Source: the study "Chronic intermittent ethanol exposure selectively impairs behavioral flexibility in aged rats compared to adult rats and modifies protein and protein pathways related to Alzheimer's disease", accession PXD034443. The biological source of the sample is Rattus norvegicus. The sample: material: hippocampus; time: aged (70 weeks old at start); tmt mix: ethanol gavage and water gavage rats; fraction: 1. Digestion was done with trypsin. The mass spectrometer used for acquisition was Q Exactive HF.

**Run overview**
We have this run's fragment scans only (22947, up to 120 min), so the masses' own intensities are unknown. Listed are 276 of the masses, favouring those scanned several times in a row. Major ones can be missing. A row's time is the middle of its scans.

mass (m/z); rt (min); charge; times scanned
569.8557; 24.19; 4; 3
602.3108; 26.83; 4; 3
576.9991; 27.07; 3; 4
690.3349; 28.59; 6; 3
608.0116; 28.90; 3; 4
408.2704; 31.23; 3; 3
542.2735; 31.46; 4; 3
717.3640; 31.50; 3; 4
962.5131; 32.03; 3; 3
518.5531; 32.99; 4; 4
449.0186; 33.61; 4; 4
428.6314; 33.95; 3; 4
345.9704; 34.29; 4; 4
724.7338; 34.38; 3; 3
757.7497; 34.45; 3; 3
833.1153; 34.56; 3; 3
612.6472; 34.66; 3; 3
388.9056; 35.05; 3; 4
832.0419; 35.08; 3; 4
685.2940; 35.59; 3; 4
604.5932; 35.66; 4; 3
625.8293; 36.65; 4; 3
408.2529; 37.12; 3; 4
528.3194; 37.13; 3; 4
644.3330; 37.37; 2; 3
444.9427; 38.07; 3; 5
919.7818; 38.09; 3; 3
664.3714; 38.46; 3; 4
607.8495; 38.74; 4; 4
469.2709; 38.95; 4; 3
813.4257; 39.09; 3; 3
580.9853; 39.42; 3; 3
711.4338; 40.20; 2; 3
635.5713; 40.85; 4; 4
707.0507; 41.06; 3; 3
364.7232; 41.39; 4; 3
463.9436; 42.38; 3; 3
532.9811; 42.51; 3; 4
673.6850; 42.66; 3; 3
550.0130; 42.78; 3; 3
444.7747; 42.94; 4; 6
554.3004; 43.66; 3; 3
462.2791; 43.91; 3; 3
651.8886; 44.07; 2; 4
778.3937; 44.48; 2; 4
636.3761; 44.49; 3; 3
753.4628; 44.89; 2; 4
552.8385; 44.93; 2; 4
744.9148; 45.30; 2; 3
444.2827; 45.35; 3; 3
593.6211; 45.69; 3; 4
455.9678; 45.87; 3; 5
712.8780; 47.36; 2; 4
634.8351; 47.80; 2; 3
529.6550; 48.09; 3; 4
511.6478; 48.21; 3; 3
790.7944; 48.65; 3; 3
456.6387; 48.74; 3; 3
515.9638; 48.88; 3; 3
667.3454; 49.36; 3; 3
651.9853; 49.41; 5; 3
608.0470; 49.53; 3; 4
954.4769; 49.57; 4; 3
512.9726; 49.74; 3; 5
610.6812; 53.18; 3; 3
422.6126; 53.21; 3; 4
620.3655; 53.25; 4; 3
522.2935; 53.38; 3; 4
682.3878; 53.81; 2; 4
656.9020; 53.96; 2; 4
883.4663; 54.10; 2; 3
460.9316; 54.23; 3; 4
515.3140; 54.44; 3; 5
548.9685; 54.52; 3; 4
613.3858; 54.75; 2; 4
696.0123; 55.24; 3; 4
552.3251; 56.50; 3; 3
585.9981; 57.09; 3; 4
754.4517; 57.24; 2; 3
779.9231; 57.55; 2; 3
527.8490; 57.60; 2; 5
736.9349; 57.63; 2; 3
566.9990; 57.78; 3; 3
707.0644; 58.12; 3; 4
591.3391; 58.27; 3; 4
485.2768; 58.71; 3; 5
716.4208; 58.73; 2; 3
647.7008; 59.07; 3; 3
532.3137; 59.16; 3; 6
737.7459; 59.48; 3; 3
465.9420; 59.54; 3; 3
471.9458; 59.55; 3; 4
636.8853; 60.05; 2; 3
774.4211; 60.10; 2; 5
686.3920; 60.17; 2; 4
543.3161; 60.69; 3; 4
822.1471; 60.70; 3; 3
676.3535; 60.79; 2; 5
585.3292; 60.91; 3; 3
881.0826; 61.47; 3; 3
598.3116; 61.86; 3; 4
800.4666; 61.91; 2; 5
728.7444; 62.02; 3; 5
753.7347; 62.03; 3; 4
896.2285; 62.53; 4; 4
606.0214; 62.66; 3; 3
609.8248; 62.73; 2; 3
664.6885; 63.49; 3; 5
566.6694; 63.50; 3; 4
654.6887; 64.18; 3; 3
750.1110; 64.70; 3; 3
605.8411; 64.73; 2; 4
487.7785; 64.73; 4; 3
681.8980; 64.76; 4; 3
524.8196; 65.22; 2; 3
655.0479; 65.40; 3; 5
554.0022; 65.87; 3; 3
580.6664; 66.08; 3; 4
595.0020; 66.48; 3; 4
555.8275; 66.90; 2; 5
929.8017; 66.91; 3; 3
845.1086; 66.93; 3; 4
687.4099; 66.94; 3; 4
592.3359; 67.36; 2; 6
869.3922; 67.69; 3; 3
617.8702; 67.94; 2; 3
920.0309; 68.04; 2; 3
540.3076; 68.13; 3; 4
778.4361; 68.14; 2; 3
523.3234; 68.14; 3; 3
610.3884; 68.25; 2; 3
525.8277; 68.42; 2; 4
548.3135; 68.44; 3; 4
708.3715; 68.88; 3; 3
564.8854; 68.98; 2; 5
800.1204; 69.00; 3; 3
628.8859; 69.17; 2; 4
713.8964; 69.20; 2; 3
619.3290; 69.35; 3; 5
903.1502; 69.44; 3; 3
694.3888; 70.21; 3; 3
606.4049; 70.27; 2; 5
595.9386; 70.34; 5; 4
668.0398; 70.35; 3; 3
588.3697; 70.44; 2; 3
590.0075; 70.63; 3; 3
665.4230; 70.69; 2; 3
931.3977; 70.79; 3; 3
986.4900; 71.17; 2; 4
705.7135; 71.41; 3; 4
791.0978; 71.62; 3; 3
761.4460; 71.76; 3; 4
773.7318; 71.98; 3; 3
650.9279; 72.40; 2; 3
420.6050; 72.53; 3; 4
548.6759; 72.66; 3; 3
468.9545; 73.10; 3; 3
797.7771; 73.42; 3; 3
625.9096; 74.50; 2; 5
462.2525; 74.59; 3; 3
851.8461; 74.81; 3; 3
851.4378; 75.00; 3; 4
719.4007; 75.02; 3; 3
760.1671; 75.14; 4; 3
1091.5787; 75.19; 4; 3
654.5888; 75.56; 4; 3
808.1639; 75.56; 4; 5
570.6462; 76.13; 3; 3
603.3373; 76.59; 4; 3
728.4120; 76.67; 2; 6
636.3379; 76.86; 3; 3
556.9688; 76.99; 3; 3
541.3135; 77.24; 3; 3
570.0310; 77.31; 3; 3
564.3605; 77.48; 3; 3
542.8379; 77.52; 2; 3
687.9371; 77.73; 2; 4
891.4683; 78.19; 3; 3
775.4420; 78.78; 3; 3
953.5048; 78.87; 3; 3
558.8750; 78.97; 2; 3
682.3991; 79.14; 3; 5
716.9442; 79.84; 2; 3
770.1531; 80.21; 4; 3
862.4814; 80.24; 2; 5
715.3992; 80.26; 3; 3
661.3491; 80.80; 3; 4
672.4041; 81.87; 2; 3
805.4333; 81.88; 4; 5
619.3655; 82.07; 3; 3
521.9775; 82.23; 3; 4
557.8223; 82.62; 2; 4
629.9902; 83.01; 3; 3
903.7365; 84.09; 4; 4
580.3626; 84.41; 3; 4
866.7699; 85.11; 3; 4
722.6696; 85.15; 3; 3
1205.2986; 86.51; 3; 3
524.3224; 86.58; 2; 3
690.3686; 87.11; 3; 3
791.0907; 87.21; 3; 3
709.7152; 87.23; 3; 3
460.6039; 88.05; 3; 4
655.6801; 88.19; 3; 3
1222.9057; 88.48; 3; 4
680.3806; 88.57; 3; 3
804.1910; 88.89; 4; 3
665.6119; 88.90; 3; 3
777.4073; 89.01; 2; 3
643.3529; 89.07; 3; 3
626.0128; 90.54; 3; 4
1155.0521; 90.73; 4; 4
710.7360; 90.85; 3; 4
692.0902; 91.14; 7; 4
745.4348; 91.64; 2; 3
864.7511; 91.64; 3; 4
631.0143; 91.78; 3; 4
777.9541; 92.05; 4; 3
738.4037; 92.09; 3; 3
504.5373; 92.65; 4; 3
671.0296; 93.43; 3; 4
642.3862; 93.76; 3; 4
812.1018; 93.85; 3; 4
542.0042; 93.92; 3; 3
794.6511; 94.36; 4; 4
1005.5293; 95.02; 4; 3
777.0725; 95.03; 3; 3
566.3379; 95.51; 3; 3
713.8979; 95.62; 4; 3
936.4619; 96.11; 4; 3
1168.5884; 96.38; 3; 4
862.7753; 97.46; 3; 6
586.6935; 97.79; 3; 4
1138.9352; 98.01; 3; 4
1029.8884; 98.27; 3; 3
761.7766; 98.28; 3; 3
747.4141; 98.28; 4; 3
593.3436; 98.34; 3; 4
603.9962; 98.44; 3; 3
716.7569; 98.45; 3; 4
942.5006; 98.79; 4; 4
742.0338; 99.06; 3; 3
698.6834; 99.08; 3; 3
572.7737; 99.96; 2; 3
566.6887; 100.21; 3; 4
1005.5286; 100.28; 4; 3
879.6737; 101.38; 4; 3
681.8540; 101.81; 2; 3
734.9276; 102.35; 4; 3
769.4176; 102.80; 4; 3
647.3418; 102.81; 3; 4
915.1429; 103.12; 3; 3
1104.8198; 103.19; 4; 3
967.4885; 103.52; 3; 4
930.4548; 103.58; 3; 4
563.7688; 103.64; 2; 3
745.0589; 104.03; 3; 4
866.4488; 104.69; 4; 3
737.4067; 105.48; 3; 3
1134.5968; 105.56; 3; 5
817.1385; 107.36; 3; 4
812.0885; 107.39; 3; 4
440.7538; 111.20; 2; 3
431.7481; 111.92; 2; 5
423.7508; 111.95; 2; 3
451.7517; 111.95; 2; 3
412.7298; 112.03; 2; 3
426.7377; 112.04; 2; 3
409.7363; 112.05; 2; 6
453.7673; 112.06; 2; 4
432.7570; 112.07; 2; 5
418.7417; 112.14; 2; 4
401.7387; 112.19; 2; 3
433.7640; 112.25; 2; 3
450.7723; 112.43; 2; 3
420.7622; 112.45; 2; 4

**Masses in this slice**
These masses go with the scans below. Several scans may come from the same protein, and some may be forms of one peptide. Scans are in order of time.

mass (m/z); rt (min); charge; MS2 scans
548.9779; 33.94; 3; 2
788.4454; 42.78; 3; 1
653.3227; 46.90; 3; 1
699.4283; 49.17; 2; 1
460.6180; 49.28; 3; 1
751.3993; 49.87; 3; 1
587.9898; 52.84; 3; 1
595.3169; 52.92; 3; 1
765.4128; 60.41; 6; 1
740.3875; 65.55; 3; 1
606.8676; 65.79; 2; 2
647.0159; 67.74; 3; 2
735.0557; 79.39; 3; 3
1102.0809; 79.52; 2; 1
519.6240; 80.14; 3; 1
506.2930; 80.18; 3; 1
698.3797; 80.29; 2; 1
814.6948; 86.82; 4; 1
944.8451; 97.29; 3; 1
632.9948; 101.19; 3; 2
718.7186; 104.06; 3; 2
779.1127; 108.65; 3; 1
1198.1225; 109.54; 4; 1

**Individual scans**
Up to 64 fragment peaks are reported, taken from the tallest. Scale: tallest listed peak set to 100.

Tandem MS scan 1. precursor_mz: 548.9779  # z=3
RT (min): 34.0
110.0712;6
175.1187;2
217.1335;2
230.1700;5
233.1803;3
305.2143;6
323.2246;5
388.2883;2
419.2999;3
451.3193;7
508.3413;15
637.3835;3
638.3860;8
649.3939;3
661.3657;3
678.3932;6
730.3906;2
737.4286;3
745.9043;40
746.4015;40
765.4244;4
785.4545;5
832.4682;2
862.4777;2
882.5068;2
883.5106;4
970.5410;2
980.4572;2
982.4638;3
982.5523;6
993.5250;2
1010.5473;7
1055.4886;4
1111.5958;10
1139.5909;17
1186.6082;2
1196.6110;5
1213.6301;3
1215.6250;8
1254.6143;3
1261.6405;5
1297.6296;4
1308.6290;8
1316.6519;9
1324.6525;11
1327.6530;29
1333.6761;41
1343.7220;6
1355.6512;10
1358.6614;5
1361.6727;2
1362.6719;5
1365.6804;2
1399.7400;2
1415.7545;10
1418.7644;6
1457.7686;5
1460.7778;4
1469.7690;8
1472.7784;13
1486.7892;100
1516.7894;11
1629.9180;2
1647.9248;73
Annotated peaks: 305.2143 -> cleaved tag, 451.3193 -> y1+, 508.3413 -> y2+, 637.3835 -> y3+, 649.3939 -> a3+, 746.4015 -> b4-H2O+
Suggested sequence: (tmtpro)-RSESPFEGK(tmtpro)
Confidence in the match: very likely, 90%
Protein: Microtubule-associated protein 1B (Map1b, P15205)

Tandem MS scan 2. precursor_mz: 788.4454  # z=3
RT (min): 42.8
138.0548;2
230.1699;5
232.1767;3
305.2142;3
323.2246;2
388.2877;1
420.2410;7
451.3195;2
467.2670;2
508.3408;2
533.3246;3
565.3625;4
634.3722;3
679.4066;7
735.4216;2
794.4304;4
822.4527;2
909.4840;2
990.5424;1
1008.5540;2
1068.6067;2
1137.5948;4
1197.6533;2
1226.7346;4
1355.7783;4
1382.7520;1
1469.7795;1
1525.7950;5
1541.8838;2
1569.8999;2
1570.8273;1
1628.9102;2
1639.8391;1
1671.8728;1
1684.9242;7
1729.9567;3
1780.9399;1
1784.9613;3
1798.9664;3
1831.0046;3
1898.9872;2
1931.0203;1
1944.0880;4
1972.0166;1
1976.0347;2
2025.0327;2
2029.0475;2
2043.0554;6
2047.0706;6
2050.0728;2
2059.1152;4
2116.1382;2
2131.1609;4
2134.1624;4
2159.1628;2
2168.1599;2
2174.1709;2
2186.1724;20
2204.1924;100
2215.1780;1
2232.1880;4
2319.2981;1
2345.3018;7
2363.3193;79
Annotated peaks: 305.2142 -> cleaved tag, 420.2410 -> b1+, 451.3195 -> y1+, 508.3408 -> y2+, 533.3246 -> b2+, 565.3625 -> y3+, 634.3722 -> b3+, 679.4066 -> y4+, 735.4216 -> b4+, 794.4304 -> y5+, 822.4527 -> b5+, 909.4840 -> b6+, 990.5424 -> b7-H2O+, 1008.5540 -> b7+, 1137.5948 -> b8+, 1226.7346 -> y6+, 1355.7783 -> y7+, 1541.8838 -> y9+, 1569.8999 -> b9+, 1628.9102 -> y10+, 1684.9242 -> b10+, 1729.9567 -> y11+, 1798.9664 -> b11+, 1831.0046 -> y12+, 1944.0880 -> y13+, 2363.3193 -> parent+
Suggested sequence: (tmtpro)-DLTTSSVEK(tmtpro)DNGGK(tmtpro)
Confidence in the match: near certain, 99%
Protein: Microtubule-associated protein 1B (Map1b, P15205)

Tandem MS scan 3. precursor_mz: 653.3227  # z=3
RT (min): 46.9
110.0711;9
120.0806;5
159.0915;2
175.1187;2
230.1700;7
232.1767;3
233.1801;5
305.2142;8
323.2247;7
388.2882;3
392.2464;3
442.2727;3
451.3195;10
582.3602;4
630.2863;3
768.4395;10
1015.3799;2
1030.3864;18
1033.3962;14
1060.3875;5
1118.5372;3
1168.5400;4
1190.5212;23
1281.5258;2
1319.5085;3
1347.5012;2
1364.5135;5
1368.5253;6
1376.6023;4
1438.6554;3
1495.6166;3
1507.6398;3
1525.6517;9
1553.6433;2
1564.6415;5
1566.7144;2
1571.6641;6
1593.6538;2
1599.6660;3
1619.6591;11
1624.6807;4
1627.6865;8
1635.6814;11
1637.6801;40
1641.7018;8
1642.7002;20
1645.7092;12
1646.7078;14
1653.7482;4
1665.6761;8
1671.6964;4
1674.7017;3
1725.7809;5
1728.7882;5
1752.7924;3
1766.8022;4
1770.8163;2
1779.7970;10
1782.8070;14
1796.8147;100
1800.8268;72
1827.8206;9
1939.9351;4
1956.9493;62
Annotated peaks: 159.0915 -> Imm-W, 305.2142 -> cleaved tag, 392.2464 -> b1+, 451.3195 -> y1+, 582.3602 -> y2+, 768.4395 -> y3+, 1190.5212 -> b9+, 1376.6023 -> b10+, 1438.6554 -> y10+, 1507.6398 -> b11+, 1566.7144 -> y11+
Suggested sequence: (tmtpro)-SQGSTSNSDWMK(tmtpro) with a sodium ion in place of a proton (+21.982 Da) (unlocalised)
Confidence in the match: toss-up, 40%
Protein: Microtubule-associated protein 1B (Map1b, P15205), if the peptide is right

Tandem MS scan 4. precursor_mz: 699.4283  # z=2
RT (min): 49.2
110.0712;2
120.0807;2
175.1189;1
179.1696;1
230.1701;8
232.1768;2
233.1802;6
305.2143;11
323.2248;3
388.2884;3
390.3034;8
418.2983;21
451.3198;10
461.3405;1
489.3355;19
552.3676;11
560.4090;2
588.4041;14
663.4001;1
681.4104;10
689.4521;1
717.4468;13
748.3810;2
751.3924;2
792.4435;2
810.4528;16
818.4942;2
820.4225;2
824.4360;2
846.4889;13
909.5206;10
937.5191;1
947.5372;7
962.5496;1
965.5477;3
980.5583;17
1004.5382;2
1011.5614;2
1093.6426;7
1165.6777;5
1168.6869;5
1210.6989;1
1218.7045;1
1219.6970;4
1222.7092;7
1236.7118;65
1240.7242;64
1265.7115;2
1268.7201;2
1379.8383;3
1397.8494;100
Annotated peaks: 305.2143 -> cleaved tag, 390.3034 -> a1+, 418.2983 -> b1+, 451.3198 -> y1+, 461.3405 -> a2+, 489.3355 -> b2+, 552.3676 -> y2+, 560.4090 -> a3+, 588.4041 -> b3+, 663.4001 -> y3-H2O+, 681.4104 -> y3+, 689.4521 -> a4+, 717.4468 -> b4+, 792.4435 -> y4-H2O+, 810.4528 -> y4+, 818.4942 -> a5+, 846.4889 -> b5+, 909.5206 -> y5+, 947.5372 -> b6+, 962.5496 -> y6-H2O+, 980.5583 -> y6+, 1397.8494 -> parent+
Suggested sequence: (tmtpro)-LAVEETK(tmtpro)
Confidence in the match: near certain, 99%
Protein: N(alpha)-acetyltransferase 15, NatA auxiliary subunit (Naa15, D3ZD89)

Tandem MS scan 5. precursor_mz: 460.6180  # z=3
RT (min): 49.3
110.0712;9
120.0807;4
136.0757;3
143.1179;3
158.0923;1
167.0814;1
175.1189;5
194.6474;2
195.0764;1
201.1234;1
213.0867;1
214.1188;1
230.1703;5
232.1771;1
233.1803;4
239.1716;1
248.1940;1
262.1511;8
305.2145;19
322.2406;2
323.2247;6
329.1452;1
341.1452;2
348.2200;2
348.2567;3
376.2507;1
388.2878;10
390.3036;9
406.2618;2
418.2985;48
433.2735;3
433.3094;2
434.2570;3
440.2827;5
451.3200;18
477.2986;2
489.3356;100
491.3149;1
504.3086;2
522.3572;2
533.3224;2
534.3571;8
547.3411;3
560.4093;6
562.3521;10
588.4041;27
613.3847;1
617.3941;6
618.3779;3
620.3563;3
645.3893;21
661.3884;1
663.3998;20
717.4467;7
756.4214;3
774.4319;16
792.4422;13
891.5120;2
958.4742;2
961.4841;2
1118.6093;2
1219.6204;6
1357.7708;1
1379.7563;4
Against scan 4, this peptide measures about 18.01 Da lighter. Shared peaks include that scan's b1+, b2+, b3+, b4+ and y1+. Moved by the same mass: that scan's y2+ to 534.3571, y3+ to 663.3998, y4+ to 792.4422, y5+ to 891.5120.
Annotated peaks: 195.0764 -> internal ET(-h2o)-H2O, 213.0867 -> internal ET(-h2o), 305.2145 -> cleaved tag, 390.3036 -> a1+, 418.2985 -> b1+, 433.3094 -> y1-H2O+, 451.3200 -> y1+, 489.3356 -> b2+, 534.3571 -> y2+, 560.4093 -> a3+, 588.4041 -> b3+, 645.3893 -> y3-H2O+, 663.3998 -> y3+, 717.4467 -> b4+, 774.4319 -> y4-H2O+, 792.4422 -> y4+, 891.5120 -> y5+
Suggested sequence: (tmtpro)-LAVEET(-h2o)K(tmtpro)
Confidence in the match: very likely, 85%
Protein: N(alpha)-acetyltransferase 15, NatA auxiliary subunit (Naa15, D3ZD89)

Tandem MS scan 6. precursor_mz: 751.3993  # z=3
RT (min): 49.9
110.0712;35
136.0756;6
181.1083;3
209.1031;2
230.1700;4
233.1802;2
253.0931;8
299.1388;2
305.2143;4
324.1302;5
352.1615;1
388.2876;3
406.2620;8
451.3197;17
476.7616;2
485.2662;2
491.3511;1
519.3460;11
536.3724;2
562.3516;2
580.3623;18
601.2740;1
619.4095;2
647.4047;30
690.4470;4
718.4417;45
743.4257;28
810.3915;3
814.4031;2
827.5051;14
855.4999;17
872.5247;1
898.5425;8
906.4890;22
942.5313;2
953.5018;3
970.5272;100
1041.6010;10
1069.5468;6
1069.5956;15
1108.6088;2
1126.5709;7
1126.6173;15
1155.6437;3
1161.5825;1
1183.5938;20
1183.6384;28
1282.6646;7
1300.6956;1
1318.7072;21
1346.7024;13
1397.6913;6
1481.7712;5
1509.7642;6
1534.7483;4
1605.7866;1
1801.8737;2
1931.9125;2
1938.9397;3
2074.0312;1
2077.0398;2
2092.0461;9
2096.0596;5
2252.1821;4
Annotated peaks: 110.0712 -> Imm-H, 136.0756 -> Imm-Y, 181.1083 -> internal AH-CO, 209.1031 -> internal AH, 253.0931 -> internal HD, 305.2143 -> cleaved tag, 324.1302 -> internal AHD, 352.1615 -> internal HDV, 406.2620 -> b1+, 451.3197 -> y1+, 476.7616 -> b6-H2O++, 491.3511 -> a2+, 519.3460 -> b2+, 562.3516 -> y2-H2O+, 580.3623 -> y2+, 619.4095 -> a3+, 647.4047 -> b3+, 690.4470 -> a4+, 718.4417 -> b4+, 743.4257 -> y3+, 827.5051 -> a5+, 855.4999 -> b5+, 906.4890 -> y4+, 942.5313 -> a6+, 953.5018 -> b6-NH3+, 970.5272 -> b6+, 1041.6010 -> a7+, 1069.5468 -> y5+, 1069.5956 -> b7+, 1108.6088 -> b8-H2O+, 1126.5709 -> y6+, 1126.6173 -> b8+, 1155.6437 -> a9+, 1183.5938 -> y7+, 1183.6384 -> b9+, 1282.6646 -> y8+, 1318.7072 -> a10+, 1346.7024 -> b10+, 1397.6913 -> y9+, 1481.7712 -> a11+, 1509.7642 -> b11+, 1534.7483 -> y10+, 1605.7866 -> y11+, 1801.8737 -> b13+, 2252.1821 -> parent+
Suggested sequence: (tmtpro)-TIQAHDVGGYYYEK(tmtpro)
Confidence in the match: near certain, 99%
Protein: Microtubule-associated protein 1B (Map1b, P15205)

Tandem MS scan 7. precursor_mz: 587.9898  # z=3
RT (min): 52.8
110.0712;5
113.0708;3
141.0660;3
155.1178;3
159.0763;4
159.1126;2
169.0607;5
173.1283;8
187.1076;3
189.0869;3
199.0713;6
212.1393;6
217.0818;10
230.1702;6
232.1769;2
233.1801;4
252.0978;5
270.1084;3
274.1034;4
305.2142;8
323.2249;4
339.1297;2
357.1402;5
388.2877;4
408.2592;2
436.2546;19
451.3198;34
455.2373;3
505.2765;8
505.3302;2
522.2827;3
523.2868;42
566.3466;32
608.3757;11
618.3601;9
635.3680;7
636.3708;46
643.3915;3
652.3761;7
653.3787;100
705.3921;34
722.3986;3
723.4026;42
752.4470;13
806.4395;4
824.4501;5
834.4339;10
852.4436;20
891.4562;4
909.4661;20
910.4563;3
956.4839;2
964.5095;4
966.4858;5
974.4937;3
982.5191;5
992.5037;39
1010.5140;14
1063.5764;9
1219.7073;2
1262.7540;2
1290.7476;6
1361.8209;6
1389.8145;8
Annotated peaks: 141.0660 -> internal GT-H2O, 159.0763 -> internal GT, 159.1126 -> internal VS-CO, 187.1076 -> internal VS, 189.0869 -> internal SE-CO, 199.0713 -> internal SE-H2O, 217.0818 -> internal SE, 274.1034 -> internal SEG, 305.2142 -> cleaved tag, 408.2592 -> a1+, 436.2546 -> b1+, 451.3198 -> y1+, 505.2765 -> b2-H2O+, 523.2868 -> b2+, 566.3466 -> y2+, 608.3757 -> a3+, 618.3601 -> b3-H2O+, 635.3680 -> y3-H2O+, 636.3708 -> b3+, 653.3787 -> y3+, 705.3921 -> b4-H2O+, 723.4026 -> b4+, 752.4470 -> y4+, 824.4501 -> a5+, 834.4339 -> b5-H2O+, 852.4436 -> b5+, 891.4562 -> b6-H2O+, 909.4661 -> b6+, 982.5191 -> a7+, 992.5037 -> b7-H2O+, 1010.5140 -> b7+
Suggested sequence: (tmtpro)-MSISEGTVSDK(tmtpro)
Confidence in the match: near certain, 99%
Protein: Microtubule-associated protein 1B (Map1b, P15205)

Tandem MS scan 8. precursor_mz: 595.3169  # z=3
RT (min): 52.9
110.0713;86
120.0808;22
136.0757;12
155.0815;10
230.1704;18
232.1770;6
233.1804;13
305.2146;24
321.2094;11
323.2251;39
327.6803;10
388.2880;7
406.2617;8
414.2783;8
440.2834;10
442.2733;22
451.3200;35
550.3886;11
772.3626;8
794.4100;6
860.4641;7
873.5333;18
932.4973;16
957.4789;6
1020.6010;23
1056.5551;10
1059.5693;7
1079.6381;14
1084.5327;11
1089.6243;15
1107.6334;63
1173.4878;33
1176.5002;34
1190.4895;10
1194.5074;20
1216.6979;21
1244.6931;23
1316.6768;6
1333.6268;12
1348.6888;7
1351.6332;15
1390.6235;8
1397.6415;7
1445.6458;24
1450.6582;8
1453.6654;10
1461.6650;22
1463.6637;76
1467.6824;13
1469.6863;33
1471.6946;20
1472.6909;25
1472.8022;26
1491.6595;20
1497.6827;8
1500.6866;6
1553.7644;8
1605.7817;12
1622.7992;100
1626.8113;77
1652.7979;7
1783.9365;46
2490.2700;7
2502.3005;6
Annotated peaks: none
Suggested sequence: not identified

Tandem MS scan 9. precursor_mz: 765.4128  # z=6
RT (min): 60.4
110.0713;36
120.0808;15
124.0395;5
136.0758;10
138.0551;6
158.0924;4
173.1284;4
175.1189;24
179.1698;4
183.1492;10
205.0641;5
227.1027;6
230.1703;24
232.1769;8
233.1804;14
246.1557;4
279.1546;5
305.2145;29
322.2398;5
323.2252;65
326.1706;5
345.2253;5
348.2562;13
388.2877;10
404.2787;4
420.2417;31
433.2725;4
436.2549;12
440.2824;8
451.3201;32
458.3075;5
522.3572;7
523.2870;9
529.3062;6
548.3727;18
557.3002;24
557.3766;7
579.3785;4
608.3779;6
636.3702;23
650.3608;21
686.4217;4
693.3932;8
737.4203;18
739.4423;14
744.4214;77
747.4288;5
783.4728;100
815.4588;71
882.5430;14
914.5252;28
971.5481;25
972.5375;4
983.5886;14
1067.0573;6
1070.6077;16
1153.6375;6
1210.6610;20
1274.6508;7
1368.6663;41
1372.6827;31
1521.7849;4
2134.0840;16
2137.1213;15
Annotated peaks: none
Suggested sequence: no confident match

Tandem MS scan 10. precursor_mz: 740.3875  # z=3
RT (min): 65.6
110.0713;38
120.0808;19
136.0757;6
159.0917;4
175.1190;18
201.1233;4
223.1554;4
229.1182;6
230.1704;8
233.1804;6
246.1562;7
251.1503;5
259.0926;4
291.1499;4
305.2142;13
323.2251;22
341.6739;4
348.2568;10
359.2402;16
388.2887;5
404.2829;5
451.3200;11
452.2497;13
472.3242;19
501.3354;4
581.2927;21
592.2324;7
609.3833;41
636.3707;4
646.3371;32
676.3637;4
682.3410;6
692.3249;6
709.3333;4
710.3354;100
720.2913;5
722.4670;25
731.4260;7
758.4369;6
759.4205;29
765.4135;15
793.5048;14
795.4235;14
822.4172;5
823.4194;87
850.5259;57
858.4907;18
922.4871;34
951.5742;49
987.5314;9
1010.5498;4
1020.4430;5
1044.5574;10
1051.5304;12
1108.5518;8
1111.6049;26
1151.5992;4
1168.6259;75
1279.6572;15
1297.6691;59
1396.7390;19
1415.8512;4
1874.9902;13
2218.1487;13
Annotated peaks: 110.0713 -> Imm-H, 175.1190 -> y1+, 201.1233 -> internal VE-CO, 223.1554 -> internal LH-CO, 229.1182 -> internal VE, 246.1562 -> y2+, 251.1503 -> internal LH, 259.0926 -> internal EE, 305.2142 -> cleaved tag, 359.2402 -> y3+, 452.2497 -> b1+, 472.3242 -> y4+, 581.2927 -> b2+, 609.3833 -> y5+, 646.3371 -> b3-CH4SO+, 682.3410 -> a3+, 692.3249 -> b3-H2O+, 710.3354 -> b3+, 722.4670 -> y6+, 759.4205 -> b4-CH4SO+, 793.5048 -> y7+, 795.4235 -> a4+, 823.4194 -> b4+, 850.5259 -> y8+, 858.4907 -> b5-CH4SO+, 922.4871 -> b5+, 951.5742 -> y9+, 987.5314 -> b6-CH4SO+, 1044.5574 -> b7-CH4SO+, 1051.5304 -> b6+, 1108.5518 -> b7+, 1111.6049 -> y10+, 1151.5992 -> y11-NH3+, 1168.6259 -> y11+, 1279.6572 -> y12-H2O+, 1297.6691 -> y12+, 1396.7390 -> y13+
Suggested sequence: (tmtpro)-M(ox)EEIVEGC(cam)TGALHILAR
Confidence in the match: near certain, 99%
Protein: Catenin beta-1 (Ctnnb1, Q9WU82) (or a close relative)

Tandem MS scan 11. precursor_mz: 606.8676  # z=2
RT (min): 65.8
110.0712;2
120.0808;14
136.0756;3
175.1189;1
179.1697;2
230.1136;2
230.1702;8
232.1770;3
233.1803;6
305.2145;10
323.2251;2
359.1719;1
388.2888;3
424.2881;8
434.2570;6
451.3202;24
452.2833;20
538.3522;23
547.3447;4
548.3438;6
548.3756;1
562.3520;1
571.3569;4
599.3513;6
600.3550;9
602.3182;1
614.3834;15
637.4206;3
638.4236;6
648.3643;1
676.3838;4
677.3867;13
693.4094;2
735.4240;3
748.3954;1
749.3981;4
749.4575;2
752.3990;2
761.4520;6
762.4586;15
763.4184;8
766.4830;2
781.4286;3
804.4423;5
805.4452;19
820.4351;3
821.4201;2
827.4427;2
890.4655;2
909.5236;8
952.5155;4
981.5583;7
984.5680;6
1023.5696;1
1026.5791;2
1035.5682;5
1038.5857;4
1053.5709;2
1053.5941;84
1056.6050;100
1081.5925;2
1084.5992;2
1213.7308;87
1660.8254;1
Annotated peaks: none
Suggested sequence: unassigned

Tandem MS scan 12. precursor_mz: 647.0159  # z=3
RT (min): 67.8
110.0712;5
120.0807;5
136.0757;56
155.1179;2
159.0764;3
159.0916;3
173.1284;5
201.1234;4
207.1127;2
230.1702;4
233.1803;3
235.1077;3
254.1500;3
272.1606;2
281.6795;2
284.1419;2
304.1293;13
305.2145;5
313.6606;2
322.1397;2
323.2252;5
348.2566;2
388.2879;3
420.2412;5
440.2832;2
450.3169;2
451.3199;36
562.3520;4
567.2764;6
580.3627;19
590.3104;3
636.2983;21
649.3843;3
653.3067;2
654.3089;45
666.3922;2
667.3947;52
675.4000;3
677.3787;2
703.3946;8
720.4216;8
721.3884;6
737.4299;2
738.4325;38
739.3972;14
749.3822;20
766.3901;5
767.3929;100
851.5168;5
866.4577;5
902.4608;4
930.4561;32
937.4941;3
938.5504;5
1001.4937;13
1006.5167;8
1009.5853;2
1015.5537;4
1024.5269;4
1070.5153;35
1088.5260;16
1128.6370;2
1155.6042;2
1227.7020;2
Annotated peaks: 136.0757 -> Imm-Y, 159.0764 -> internal AS, 173.1284 -> internal SL-CO, 201.1234 -> internal SL, 207.1127 -> internal YA-CO, 235.1077 -> internal YA, 254.1500 -> internal ASL-H2O, 272.1606 -> internal ASL, 281.6795 -> y2-H2O++, 304.1293 -> internal YAS-H2O, 305.2145 -> cleaved tag, 322.1397 -> internal YAS, 420.2412 -> b1+, 451.3199 -> y1+, 562.3520 -> y2-H2O+, 567.2764 -> b2+, 580.3627 -> y2+, 590.3104 -> b3-CH4SO+, 636.2983 -> b3-H2O+, 649.3843 -> y3-H2O+, 654.3089 -> b3+, 667.3947 -> y3+, 703.3946 -> b4-CH4SO+, 720.4216 -> y4-H2O+, 738.4325 -> y4+, 739.3972 -> a4+, 749.3822 -> b4-H2O+, 767.3929 -> b4+, 851.5168 -> y5+, 866.4577 -> b5-CH4SO+, 902.4608 -> a5+, 930.4561 -> b5+, 937.4941 -> b6-CH4SO+, 938.5504 -> y6+, 1001.4937 -> b6+, 1009.5853 -> y7+, 1024.5269 -> b7-CH4SO+, 1070.5153 -> b7-H2O+, 1088.5260 -> b7+
Suggested sequence: (tmtpro)-DM(ox)SLYASLASEK(tmtpro)
Confidence in the match: near certain, 99%
Protein: Microtubule-associated protein 1B (Map1b, P15205)

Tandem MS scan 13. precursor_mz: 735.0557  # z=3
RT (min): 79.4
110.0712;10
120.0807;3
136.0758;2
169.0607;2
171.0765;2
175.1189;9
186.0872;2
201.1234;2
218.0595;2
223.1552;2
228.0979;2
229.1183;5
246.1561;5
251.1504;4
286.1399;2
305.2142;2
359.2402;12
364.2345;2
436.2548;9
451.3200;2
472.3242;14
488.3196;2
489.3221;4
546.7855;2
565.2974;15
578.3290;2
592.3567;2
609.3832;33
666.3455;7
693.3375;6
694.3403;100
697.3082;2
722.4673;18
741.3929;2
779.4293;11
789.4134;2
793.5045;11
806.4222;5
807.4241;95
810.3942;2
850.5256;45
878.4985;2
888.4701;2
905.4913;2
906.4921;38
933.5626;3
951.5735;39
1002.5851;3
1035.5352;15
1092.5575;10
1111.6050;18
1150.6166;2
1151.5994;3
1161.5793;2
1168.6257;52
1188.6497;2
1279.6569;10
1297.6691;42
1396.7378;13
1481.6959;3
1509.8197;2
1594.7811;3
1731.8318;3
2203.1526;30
Against scan 10, the neutral mass is about 16.00 Da lighter. Recurring here: scan 10's y6+, y7+, y8+, y9+, y10+, y11+, y12+ and y13+. Moved by the same mass: that scan's b1+ to 436.2548, b2+ to 565.2974, b3+ to 694.3403, b4+ to 807.4241, b5+ to 906.4921.
Annotated peaks: 110.0712 -> Imm-H, 175.1189 -> y1+, 201.1234 -> internal VE-CO, 218.0595 -> internal GC(cam), 223.1552 -> internal LH-CO, 229.1183 -> internal VE, 246.1561 -> y2+, 251.1504 -> internal LH, 286.1399 -> internal VEG, 305.2142 -> cleaved tag, 359.2402 -> y3+, 364.2345 -> internal LHI, 436.2548 -> b1+, 472.3242 -> y4+, 565.2974 -> b2+, 592.3567 -> y5-NH3+, 609.3832 -> y5+, 666.3455 -> a3+, 694.3403 -> b3+, 722.4673 -> y6+, 779.4293 -> a4+, 789.4134 -> b4-H2O+, 793.5045 -> y7+, 807.4241 -> b4+, 850.5256 -> y8+, 878.4985 -> a5+, 906.4921 -> b5+, 933.5626 -> y9-H2O+, 951.5735 -> y9+, 1035.5352 -> b6+, 1092.5575 -> b7+, 1111.6050 -> y10+, 1150.6166 -> y11-H2O+, 1151.5994 -> y11-NH3+, 1168.6257 -> y11+, 1279.6569 -> y12-H2O+, 1297.6691 -> y12+, 1396.7378 -> y13+, 1481.6959 -> b11+, 1509.8197 -> y14+, 1594.7811 -> b12+, 1731.8318 -> b13+, 2203.1526 -> parent+
Suggested sequence: (tmtpro)-MEEIVEGC(cam)TGALHILAR
Confidence in the match: near certain, 99%
Protein: Catenin beta-1 (Ctnnb1, Q9WU82) (or a close relative)

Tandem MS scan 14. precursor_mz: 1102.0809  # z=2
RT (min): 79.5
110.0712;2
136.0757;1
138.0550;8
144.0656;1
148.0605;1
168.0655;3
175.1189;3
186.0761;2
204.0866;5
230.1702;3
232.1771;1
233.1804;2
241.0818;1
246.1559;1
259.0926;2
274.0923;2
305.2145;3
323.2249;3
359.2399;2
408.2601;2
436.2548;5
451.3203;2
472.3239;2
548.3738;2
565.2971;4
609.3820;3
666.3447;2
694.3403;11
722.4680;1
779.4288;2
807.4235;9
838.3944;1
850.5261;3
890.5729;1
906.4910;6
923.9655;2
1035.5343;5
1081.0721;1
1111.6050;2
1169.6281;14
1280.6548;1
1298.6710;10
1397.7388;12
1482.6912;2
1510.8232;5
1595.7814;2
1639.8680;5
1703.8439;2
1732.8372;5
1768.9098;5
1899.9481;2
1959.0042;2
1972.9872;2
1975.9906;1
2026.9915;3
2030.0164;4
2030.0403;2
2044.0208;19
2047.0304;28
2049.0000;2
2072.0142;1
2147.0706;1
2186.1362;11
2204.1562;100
Same neutral mass as scan 13, at another charge and at about the same time. The peaks in common include scan 13's y1+, y2+, y3+, y4+, y5+, y6+, y8+ and y10+.
Annotated peaks: 110.0712 -> Imm-H, 175.1189 -> y1+, 246.1559 -> y2+, 305.2145 -> cleaved tag, 359.2399 -> y3+, 408.2601 -> a1+, 436.2548 -> b1+, 472.3239 -> y4+, 565.2971 -> b2+, 609.3820 -> y5+, 666.3447 -> a3+, 694.3403 -> b3+, 722.4680 -> y6+, 779.4288 -> a4+, 807.4235 -> b4+, 850.5261 -> y8+, 906.4910 -> b5+, 1035.5343 -> b6+, 1111.6050 -> y10+
Suggested sequence: (tmtpro)-MEEIVEGC(cam)TGALHILAR
Confidence in the match: near certain, 99%
Protein: Catenin beta-1 (Ctnnb1, Q9WU82) (or a close relative)

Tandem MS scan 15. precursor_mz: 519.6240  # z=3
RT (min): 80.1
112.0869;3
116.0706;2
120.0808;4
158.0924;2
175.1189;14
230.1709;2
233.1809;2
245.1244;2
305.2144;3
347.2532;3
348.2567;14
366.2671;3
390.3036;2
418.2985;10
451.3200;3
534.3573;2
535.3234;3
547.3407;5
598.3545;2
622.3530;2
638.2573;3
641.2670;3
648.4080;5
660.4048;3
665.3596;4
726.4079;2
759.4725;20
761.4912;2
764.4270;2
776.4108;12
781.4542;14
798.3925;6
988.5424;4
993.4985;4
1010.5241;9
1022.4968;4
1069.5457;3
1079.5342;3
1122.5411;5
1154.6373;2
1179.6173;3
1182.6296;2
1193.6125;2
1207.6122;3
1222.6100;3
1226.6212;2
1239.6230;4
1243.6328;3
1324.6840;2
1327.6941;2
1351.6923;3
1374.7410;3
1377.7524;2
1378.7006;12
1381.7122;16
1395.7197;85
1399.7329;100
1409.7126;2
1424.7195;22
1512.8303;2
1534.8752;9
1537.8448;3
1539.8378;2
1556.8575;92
Annotated peaks: 112.0869 -> Imm-R-NH3, 158.0924 -> y1-NH3+, 175.1189 -> y1+, 245.1244 -> y2-NH3+, 305.2144 -> cleaved tag, 390.3036 -> a1+, 418.2985 -> b1+, 547.3407 -> b2+, 660.4048 -> y6+, 759.4725 -> y7+, 798.3925 -> b4+, 993.4985 -> y9-NH3+, 1010.5241 -> y9+, 1069.5457 -> b7+, 1122.5411 -> y10-NH3+, 1154.6373 -> a8+, 1182.6296 -> b8+, 1556.8575 -> parent+
Suggested sequence: (tmtpro)-IENDVATILSR + a sodium ion in place of a proton (+21.982 Da) (site open)
Confidence in the match: very likely, 90%
Protein: Actin-binding protein WASF1 (Wasf1, Q5BJU7)

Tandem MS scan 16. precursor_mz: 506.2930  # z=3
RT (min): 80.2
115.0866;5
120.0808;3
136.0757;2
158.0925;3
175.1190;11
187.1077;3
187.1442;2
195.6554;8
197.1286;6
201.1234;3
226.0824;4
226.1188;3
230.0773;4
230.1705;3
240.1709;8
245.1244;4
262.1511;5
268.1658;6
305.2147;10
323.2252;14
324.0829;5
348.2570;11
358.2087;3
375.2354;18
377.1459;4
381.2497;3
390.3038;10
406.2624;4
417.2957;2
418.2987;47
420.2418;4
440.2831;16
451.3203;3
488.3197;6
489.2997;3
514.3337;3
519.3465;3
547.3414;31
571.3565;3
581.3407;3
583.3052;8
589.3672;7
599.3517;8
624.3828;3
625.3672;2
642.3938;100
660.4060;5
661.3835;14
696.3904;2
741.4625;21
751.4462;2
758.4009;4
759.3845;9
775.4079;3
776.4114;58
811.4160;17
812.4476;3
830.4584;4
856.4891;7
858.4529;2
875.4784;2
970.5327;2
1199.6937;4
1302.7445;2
Against scan 15, this peptide measures about 39.99 Da lighter. The peaks in common include that scan's b1+, b2+ and y1+. Shifted by that mass: that scan's y9+ to 970.5327.
Annotated peaks: 158.0925 -> y1-NH3+, 175.1190 -> y1+, 197.1286 -> internal T(-h2o)I, 201.1234 -> internal LS, 230.0773 -> internal ND, 245.1244 -> y2-NH3+, 262.1511 -> y2+, 268.1658 -> internal AT(-h2o)I, 305.2147 -> cleaved tag, 358.2087 -> y3-NH3+, 375.2354 -> y3+, 381.2497 -> internal AT(-h2o)IL, 390.3038 -> a1+, 418.2987 -> b1+, 488.3197 -> y4+, 519.3465 -> a2+, 547.3414 -> b2+, 571.3565 -> y5+, 624.3828 -> y6-H2O+, 625.3672 -> y6-NH3+, 642.3938 -> y6+, 661.3835 -> b3+, 741.4625 -> y7+, 758.4009 -> b4-H2O+, 759.3845 -> b4-NH3+, 776.4114 -> b4+, 856.4891 -> y8+, 858.4529 -> b5-NH3+, 875.4784 -> b5+, 970.5327 -> y9+
Suggested sequence: (tmtpro)-IENDVAT(-h2o)ILSR
Confidence in the match: likely, 65%
Protein: Actin-binding protein WASF1 (Wasf1, Q5BJU7), if the peptide is right

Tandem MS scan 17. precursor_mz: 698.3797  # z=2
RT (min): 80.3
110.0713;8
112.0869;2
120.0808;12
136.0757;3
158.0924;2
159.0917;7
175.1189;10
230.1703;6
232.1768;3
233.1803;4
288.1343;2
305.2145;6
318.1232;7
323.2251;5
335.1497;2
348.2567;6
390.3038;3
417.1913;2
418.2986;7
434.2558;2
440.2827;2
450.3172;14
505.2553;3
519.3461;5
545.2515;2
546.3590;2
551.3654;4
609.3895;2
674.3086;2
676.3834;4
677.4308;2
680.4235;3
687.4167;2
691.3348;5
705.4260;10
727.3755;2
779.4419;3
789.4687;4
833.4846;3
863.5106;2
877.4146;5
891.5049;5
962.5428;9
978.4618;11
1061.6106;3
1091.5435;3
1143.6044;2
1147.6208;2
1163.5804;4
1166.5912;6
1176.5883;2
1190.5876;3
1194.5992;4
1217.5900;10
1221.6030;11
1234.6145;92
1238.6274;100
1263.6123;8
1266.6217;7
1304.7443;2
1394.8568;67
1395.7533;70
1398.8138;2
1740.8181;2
Annotated peaks: 112.0869 -> Imm-R-NH3, 158.0924 -> y1-NH3+, 159.0917 -> Imm-W, 175.1189 -> y1+, 305.2145 -> cleaved tag, 318.1232 -> y2-NH3+, 335.1497 -> y2+, 390.3038 -> a1+, 417.1913 -> y3-NH3+, 418.2986 -> b1+, 505.2553 -> y4+, 519.3461 -> b2+, 674.3086 -> y5-NH3+, 677.4308 -> a3+, 687.4167 -> b3-H2O+, 691.3348 -> y5+, 705.4260 -> b3+, 863.5106 -> a4+, 877.4146 -> y6+, 891.5049 -> b4+, 962.5428 -> b5+, 978.4618 -> y7+, 1061.6106 -> b6+, 1395.7533 -> parent+
Suggested sequence: (tmtpro)-LTWWAVC(cam)R
Confidence in the match: near certain, 99%
Protein: Solute carrier family 24 member 4 (Slc24a4, A0A0G2K3S9)

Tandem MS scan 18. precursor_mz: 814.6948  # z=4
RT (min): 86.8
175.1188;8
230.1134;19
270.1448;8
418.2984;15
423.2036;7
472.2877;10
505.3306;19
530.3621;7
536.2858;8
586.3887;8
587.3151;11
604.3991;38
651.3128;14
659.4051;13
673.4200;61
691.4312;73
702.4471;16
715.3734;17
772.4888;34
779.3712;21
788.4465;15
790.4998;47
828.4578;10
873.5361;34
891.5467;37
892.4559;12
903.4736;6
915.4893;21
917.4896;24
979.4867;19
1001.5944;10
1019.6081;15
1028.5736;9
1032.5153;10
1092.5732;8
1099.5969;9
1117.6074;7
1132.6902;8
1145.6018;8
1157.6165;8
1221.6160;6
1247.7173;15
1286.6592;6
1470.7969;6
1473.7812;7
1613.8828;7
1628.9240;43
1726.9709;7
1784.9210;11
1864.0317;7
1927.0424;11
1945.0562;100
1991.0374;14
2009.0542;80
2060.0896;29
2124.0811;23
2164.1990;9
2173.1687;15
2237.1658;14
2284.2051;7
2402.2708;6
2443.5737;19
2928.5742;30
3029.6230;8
Annotated peaks: 175.1188 -> y1+, 230.1134 -> internal TQ, 418.2984 -> b1+, 423.2036 -> y3+, 472.2877 -> y4-CH4SO+, 505.3306 -> b2+, 530.3621 -> internal PK(tmtpro), 536.2858 -> y4+, 586.3887 -> b3-H2O+, 587.3151 -> y5-CH4SO+, 604.3991 -> b3+, 651.3128 -> y5+, 659.4051 -> internal PK(tmtpro)E, 673.4200 -> b4-H2O+, 691.4312 -> b4+, 715.3734 -> y6-CH4SO+, 772.4888 -> b5-H2O+, 779.3712 -> y6+, 788.4465 -> internal PK(tmtpro)EE, 790.4998 -> b5+, 828.4578 -> y7-CH4SO+, 873.5361 -> b6-H2O+, 891.5467 -> b6+, 892.4559 -> y7+, 915.4893 -> y8-CH4SO+, 917.4896 -> internal PK(tmtpro)EEE, 979.4867 -> y8+, 1001.5944 -> b7-H2O+, 1019.6081 -> b7+, 1028.5736 -> y9-CH4SO+, 1092.5732 -> y9+, 1132.6902 -> b8+, 1157.6165 -> y10-CH4SO+, 1221.6160 -> y10+, 1247.7173 -> b9+, 1286.6592 -> y11-CH4SO+, 1945.0562 -> y14-CH4SO+, 1991.0374 -> y14-H2O+, 2009.0542 -> y14+, 2060.0896 -> y15-CH4SO+, 2124.0811 -> y15+, 2164.1990 -> b14+, 2173.1687 -> y16-CH4SO+, 2237.1658 -> y16+, 2402.2708 -> y18-CH4SO+
Suggested sequence: (tmtpro)-LSVSVTQLDPK(tmtpro)EEELSLQDITM(ox)R
Confidence in the match: near certain, 99%
Protein: Actin-binding protein WASF1 (Wasf1, Q5BJU7)

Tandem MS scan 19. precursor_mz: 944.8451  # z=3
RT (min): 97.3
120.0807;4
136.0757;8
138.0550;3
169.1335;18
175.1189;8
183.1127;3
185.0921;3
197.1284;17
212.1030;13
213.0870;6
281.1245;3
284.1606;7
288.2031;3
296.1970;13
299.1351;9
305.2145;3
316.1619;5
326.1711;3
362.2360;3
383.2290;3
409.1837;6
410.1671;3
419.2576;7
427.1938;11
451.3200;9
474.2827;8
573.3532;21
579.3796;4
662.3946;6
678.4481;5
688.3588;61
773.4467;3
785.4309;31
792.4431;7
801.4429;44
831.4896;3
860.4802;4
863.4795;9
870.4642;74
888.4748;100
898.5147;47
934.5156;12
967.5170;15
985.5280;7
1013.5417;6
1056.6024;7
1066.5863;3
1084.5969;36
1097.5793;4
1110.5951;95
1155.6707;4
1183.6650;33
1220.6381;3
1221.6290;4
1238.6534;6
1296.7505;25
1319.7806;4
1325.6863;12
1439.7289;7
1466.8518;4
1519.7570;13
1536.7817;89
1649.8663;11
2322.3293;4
Annotated peaks: 169.1335 -> internal PV-CO, 175.1189 -> y1+, 185.0921 -> internal SP, 197.1284 -> internal PV, 212.1030 -> internal PN, 213.0870 -> internal PD, 281.1245 -> internal PNS-H2O, 284.1606 -> internal SPV, 288.2031 -> y2+, 296.1970 -> internal PVV, 299.1351 -> internal PNS, 305.2145 -> cleaved tag, 326.1711 -> internal PDL, 362.2360 -> b1+, 383.2290 -> internal SPVV, 419.2576 -> b2+, 427.1938 -> internal PNSQ, 474.2827 -> y3+, 573.3532 -> y4+, 688.3588 -> b5+, 773.4467 -> a6+, 785.4309 -> y6+, 801.4429 -> b6+, 860.4802 -> a7+, 870.4642 -> b7-H2O+, 888.4748 -> b7+, 898.5147 -> y7+, 967.5170 -> b8-H2O+, 985.5280 -> b8+, 1013.5417 -> y8+, 1056.6024 -> a9+, 1066.5863 -> b9-H2O+, 1084.5969 -> b9+, 1110.5951 -> y9+, 1155.6707 -> a10+, 1183.6650 -> b10+, 1220.6381 -> y10-H2O+, 1221.6290 -> y10-NH3+, 1238.6534 -> y10+, 1296.7505 -> b11+, 1325.6863 -> y11+, 1439.7289 -> y12+, 1519.7570 -> y13-NH3+, 1536.7817 -> y13+, 1649.8663 -> y14+
Suggested sequence: (tmtpro)-GGPGDISPVVLPNSQPDLPDVWLR
Confidence in the match: near certain, 99%
Protein: Protein dispatched homolog 2 (Disp2, D3ZBZ6)

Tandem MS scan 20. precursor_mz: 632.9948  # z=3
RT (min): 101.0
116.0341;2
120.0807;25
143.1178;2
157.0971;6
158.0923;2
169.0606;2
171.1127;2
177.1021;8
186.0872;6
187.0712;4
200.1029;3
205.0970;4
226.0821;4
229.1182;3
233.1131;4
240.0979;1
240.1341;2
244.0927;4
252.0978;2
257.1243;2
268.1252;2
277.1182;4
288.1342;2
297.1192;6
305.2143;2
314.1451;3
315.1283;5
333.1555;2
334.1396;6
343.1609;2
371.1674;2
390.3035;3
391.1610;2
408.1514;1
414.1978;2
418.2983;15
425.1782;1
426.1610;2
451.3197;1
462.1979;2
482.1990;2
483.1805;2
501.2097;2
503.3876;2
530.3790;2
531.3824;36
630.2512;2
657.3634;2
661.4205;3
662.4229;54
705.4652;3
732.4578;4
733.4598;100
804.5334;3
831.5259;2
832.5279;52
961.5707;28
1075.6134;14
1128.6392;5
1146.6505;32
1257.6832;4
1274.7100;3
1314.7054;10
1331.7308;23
Annotated peaks: 116.0341 -> y1-H2O+, 120.0807 -> Imm-F, 143.1178 -> internal AV-CO, 157.0971 -> internal GV, 158.0923 -> internal NA-CO, 169.0606 -> internal EG-H2O, 171.1127 -> internal AV, 177.1021 -> internal GF-CO, 186.0872 -> internal NA, 187.0712 -> internal EG, 200.1029 -> internal AQ, 205.0970 -> internal GF, 226.0821 -> internal EN-H2O, 229.1182 -> internal VE, 233.1131 -> y2+, 244.0927 -> internal EN, 257.1243 -> internal AQG, 277.1182 -> internal FE, 297.1192 -> internal ENA-H2O, 305.2143 -> cleaved tag, 314.1451 -> internal NAQ, 315.1283 -> internal ENA, 333.1555 -> internal QGF, 334.1396 -> internal GFE, 343.1609 -> internal VEN, 371.1674 -> internal NAQG, 390.3035 -> a1+, 391.1610 -> internal GFEG, 414.1978 -> internal AVEN, 418.2983 -> b1+, 462.1979 -> internal QGFE, 503.3876 -> a2+, 531.3824 -> b2+, 662.4229 -> b3+, 705.4652 -> a4+, 733.4598 -> b4+, 804.5334 -> a5+, 832.5279 -> b5+, 961.5707 -> b6+, 1075.6134 -> b7+, 1128.6392 -> b8-H2O+, 1146.6505 -> b8+, 1257.6832 -> b9-NH3+, 1274.7100 -> b9+, 1314.7054 -> b10-NH3+, 1331.7308 -> b10+
Suggested sequence: (tmtpro)-LLMAVENAQGFEGVD
Confidence in the match: near certain, 99%
Protein: E3 ubiquitin-protein ligase NEDD4-like (Nedd4l, D7NIW0)

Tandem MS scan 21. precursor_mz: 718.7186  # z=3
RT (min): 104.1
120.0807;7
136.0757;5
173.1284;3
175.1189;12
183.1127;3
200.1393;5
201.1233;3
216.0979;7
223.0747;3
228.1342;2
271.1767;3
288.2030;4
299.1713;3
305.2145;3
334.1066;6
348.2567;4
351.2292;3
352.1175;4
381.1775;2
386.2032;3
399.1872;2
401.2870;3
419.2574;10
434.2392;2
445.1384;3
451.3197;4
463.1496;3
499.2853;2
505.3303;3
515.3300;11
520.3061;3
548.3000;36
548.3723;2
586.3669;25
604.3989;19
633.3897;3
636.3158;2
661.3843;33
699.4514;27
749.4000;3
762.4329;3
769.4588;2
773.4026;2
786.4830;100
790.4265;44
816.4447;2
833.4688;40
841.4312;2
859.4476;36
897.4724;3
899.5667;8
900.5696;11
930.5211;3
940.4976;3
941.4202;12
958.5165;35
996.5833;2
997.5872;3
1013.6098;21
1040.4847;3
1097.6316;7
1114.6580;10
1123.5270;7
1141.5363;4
Annotated peaks: 173.1284 -> internal VT-CO, 175.1189 -> y1+, 183.1127 -> internal VT-H2O, 200.1393 -> internal NI-CO, 201.1233 -> internal VT, 216.0979 -> internal TN, 228.1342 -> internal NI, 271.1767 -> y2-NH3+, 288.2030 -> y2+, 299.1713 -> internal LAN, 305.2145 -> cleaved tag, 334.1066 -> internal C(triox)VT-H2O, 352.1175 -> internal C(triox)VT, 386.2032 -> internal SLAN, 401.2870 -> y3+, 419.2574 -> b1+, 515.3300 -> y4+, 520.3061 -> a2+, 548.3000 -> b2+, 586.3669 -> y5+, 633.3897 -> a3+, 661.3843 -> b3+, 699.4514 -> y6+, 762.4329 -> a4+, 769.4588 -> y7-NH3+, 773.4026 -> b4-NH3+, 786.4830 -> y7+, 790.4265 -> b4+, 859.4476 -> y15-H2O++, 899.5667 -> y8+, 941.4202 -> b5+, 996.5833 -> y9-NH3+, 1013.6098 -> y9+, 1040.4847 -> b6+, 1097.6316 -> y10-NH3+, 1114.6580 -> y10+, 1123.5270 -> b7-H2O+, 1141.5363 -> b7+
Suggested sequence: (tmtpro)-NELEC(triox)VTNISLANIIR
Confidence in the match: very likely, 90%
Protein: Actin-binding protein WASF1 (Wasf1, Q5BJU7)

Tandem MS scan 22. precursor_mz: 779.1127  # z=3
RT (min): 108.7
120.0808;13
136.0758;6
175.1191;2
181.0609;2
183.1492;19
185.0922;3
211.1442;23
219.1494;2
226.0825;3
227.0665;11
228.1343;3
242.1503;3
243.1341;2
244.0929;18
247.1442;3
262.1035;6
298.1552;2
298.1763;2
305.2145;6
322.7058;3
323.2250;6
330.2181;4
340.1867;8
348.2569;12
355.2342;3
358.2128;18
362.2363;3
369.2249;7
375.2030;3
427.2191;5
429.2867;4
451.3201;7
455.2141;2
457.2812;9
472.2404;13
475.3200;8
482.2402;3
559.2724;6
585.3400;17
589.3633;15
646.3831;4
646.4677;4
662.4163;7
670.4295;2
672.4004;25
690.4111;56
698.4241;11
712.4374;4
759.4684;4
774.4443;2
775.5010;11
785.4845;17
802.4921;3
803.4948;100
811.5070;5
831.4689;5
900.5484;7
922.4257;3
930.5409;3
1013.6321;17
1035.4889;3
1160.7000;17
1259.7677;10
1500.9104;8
Annotated peaks: 120.0808 -> Imm-F, 136.0758 -> Imm-Y, 183.1492 -> internal IP-CO, 185.0922 -> internal SP, 211.1442 -> internal IP, 219.1494 -> internal FV-CO, 228.1343 -> internal LN, 242.1503 -> internal QL, 243.1341 -> internal IE, 244.0929 -> y2-H2O+, 247.1442 -> internal FV, 262.1035 -> y2+, 298.1763 -> internal SPI, 305.2145 -> cleaved tag, 340.1867 -> internal PIE, 355.2342 -> internal QLL, 358.2128 -> internal PLF, 362.2363 -> b1+, 375.2030 -> internal FVQ, 427.2191 -> internal SPIE, 455.2141 -> y4-NH3+, 457.2812 -> internal PLFV, 472.2404 -> y4+, 475.3200 -> b2+, 559.2724 -> y5+, 585.3400 -> internal PLFVQ, 589.3633 -> b3+, 662.4163 -> a4+, 672.4004 -> b4-H2O+, 690.4111 -> b4+, 698.4241 -> internal PLFVQL, 775.5010 -> a5+, 785.4845 -> b5-H2O+, 803.4948 -> b5+, 900.5484 -> b6+, 1013.6321 -> b7+, 1160.7000 -> b8+, 1259.7677 -> b9+, 1500.9104 -> b11+
Suggested sequence: (tmtpro)-GLNTIPLFVQLLYSPIEN
Confidence in the match: near certain, 99%
Protein: Catenin beta-1 (Ctnnb1, Q9WU82)

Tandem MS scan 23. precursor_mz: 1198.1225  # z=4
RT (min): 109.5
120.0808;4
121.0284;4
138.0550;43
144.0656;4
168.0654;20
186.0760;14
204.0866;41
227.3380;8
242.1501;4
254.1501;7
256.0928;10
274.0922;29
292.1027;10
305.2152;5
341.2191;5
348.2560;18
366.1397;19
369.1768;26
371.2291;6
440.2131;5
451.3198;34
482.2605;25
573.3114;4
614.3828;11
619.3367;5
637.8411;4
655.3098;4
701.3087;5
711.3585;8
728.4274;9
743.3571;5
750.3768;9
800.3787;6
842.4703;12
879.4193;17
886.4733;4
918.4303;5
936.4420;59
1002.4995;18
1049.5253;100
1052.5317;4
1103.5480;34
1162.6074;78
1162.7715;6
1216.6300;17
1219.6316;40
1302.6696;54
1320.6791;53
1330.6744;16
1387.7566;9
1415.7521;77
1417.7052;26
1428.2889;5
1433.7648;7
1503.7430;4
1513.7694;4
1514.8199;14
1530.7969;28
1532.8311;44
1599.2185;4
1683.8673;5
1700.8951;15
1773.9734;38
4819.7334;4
Annotated peaks: 242.1501 -> internal QL, 305.2152 -> cleaved tag, 341.2191 -> internal LVQ, 371.2291 -> internal GTLV, 451.3198 -> y1+, 614.3828 -> y2+, 619.3367 -> b3+, 728.4274 -> y3+, 750.3768 -> b4+, 842.4703 -> y4+, 879.4193 -> b5+, 886.4733 -> y13++, 918.4303 -> b6-H2O+, 936.4420 -> b6+, 1002.4995 -> y5+, 1049.5253 -> b7+, 1052.5317 -> y16++, 1103.5480 -> y6+, 1162.6074 -> b8+, 1216.6300 -> y7+, 1219.6316 -> b9+, 1302.6696 -> b10-H2O+, 1320.6791 -> b10+, 1330.6744 -> y8+, 1415.7521 -> b11-H2O+, 1417.7052 -> y9+, 1433.7648 -> b11+, 1513.7694 -> y10-NH3+, 1514.8199 -> b12-H2O+, 1530.7969 -> y10+, 1532.8311 -> b12+, 1683.8673 -> y12-NH3+, 1700.8951 -> y12+, 1773.9734 -> b14+
Suggested sequence: (tmtpro)-QEGMEGLLGTLVQLLGSDDINVVTC(cam)AAGILSNLTC(cam)NNYK(tmtpro)
Confidence in the match: near certain, 98%
Protein: Catenin beta-1 (Ctnnb1, Q9WU82)

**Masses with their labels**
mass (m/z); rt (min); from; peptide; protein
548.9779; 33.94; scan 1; (tmtpro)-RSESPFEGK(tmtpro); Map1b
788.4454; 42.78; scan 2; (tmtpro)-DLTTSSVEK(tmtpro)DNGGK(tmtpro); Map1b
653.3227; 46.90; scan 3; (tmtpro)-SQGSTSNSDWMK(tmtpro) with a sodium ion in place of a proton (+21.982 Da) (unlocalised) (only a guess); Map1b, if the peptide is right
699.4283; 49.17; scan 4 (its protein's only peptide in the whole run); (tmtpro)-LAVEETK(tmtpro); Naa15 (rests on one peptide)
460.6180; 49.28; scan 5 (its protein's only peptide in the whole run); (tmtpro)-LAVEET(-h2o)K(tmtpro); Naa15 (rests on one peptide)
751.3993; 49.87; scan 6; (tmtpro)-TIQAHDVGGYYYEK(tmtpro); Map1b
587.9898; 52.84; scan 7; (tmtpro)-MSISEGTVSDK(tmtpro); Map1b
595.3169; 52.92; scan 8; no label; -
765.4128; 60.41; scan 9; no label; -
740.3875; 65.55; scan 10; (tmtpro)-M(ox)EEIVEGC(cam)TGALHILAR; Ctnnb1 (or a close relative)
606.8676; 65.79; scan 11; no label; -
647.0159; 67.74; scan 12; (tmtpro)-DM(ox)SLYASLASEK(tmtpro); Map1b
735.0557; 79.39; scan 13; (tmtpro)-MEEIVEGC(cam)TGALHILAR; Ctnnb1 (or a close relative)
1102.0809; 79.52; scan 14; (tmtpro)-MEEIVEGC(cam)TGALHILAR; Ctnnb1 (or a close relative)
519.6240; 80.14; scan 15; (tmtpro)-IENDVATILSR and a sodium ion in place of a proton (+21.982 Da), position not fixed by the fragments; Wasf1
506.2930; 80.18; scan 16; (tmtpro)-IENDVAT(-h2o)ILSR (uncertain); Wasf1, if the peptide is right
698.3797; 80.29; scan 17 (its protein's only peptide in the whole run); (tmtpro)-LTWWAVC(cam)R; Slc24a4 (rests on one peptide)
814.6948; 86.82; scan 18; (tmtpro)-LSVSVTQLDPK(tmtpro)EEELSLQDITM(ox)R; Wasf1
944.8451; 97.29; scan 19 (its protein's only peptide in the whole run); (tmtpro)-GGPGDISPVVLPNSQPDLPDVWLR; Disp2 (rests on one peptide)
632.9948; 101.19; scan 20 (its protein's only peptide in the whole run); (tmtpro)-LLMAVENAQGFEGVD; Nedd4l (rests on one peptide)
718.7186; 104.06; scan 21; (tmtpro)-NELEC(triox)VTNISLANIIR; Wasf1
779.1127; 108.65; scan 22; (tmtpro)-GLNTIPLFVQLLYSPIEN; Ctnnb1
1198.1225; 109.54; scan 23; (tmtpro)-QEGMEGLLGTLVQLLGSDDINVVTC(cam)AAGILSNLTC(cam)NNYK(tmtpro); Ctnnb1

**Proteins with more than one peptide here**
- Scans 1, 2, 6, 7 and 12: 5 peptides of Microtubule-associated protein 1B (Map1b, P15205). These scans cover residues 1417-1425, 1512-1522, 1751-1762, 1843-1856 and 1888-1901 of its 2461 residues. Scan 3 may belong here too.
- Scans 10, 13, 14, 22 and 23: 3 peptides of Catenin beta-1 (Ctnnb1, Q9WU82). These scans cover residues 395-433, 566-582 and 592-609 of its 781 residues. 1 of the peptides could also come from a close relative.
- Scans 15, 18 and 21: 3 peptides of Actin-binding protein WASF1 (Wasf1, Q5BJU7). These scans cover residues 24-39, 76-98 and 527-537 of its 559 residues. Scan 16 may belong here too.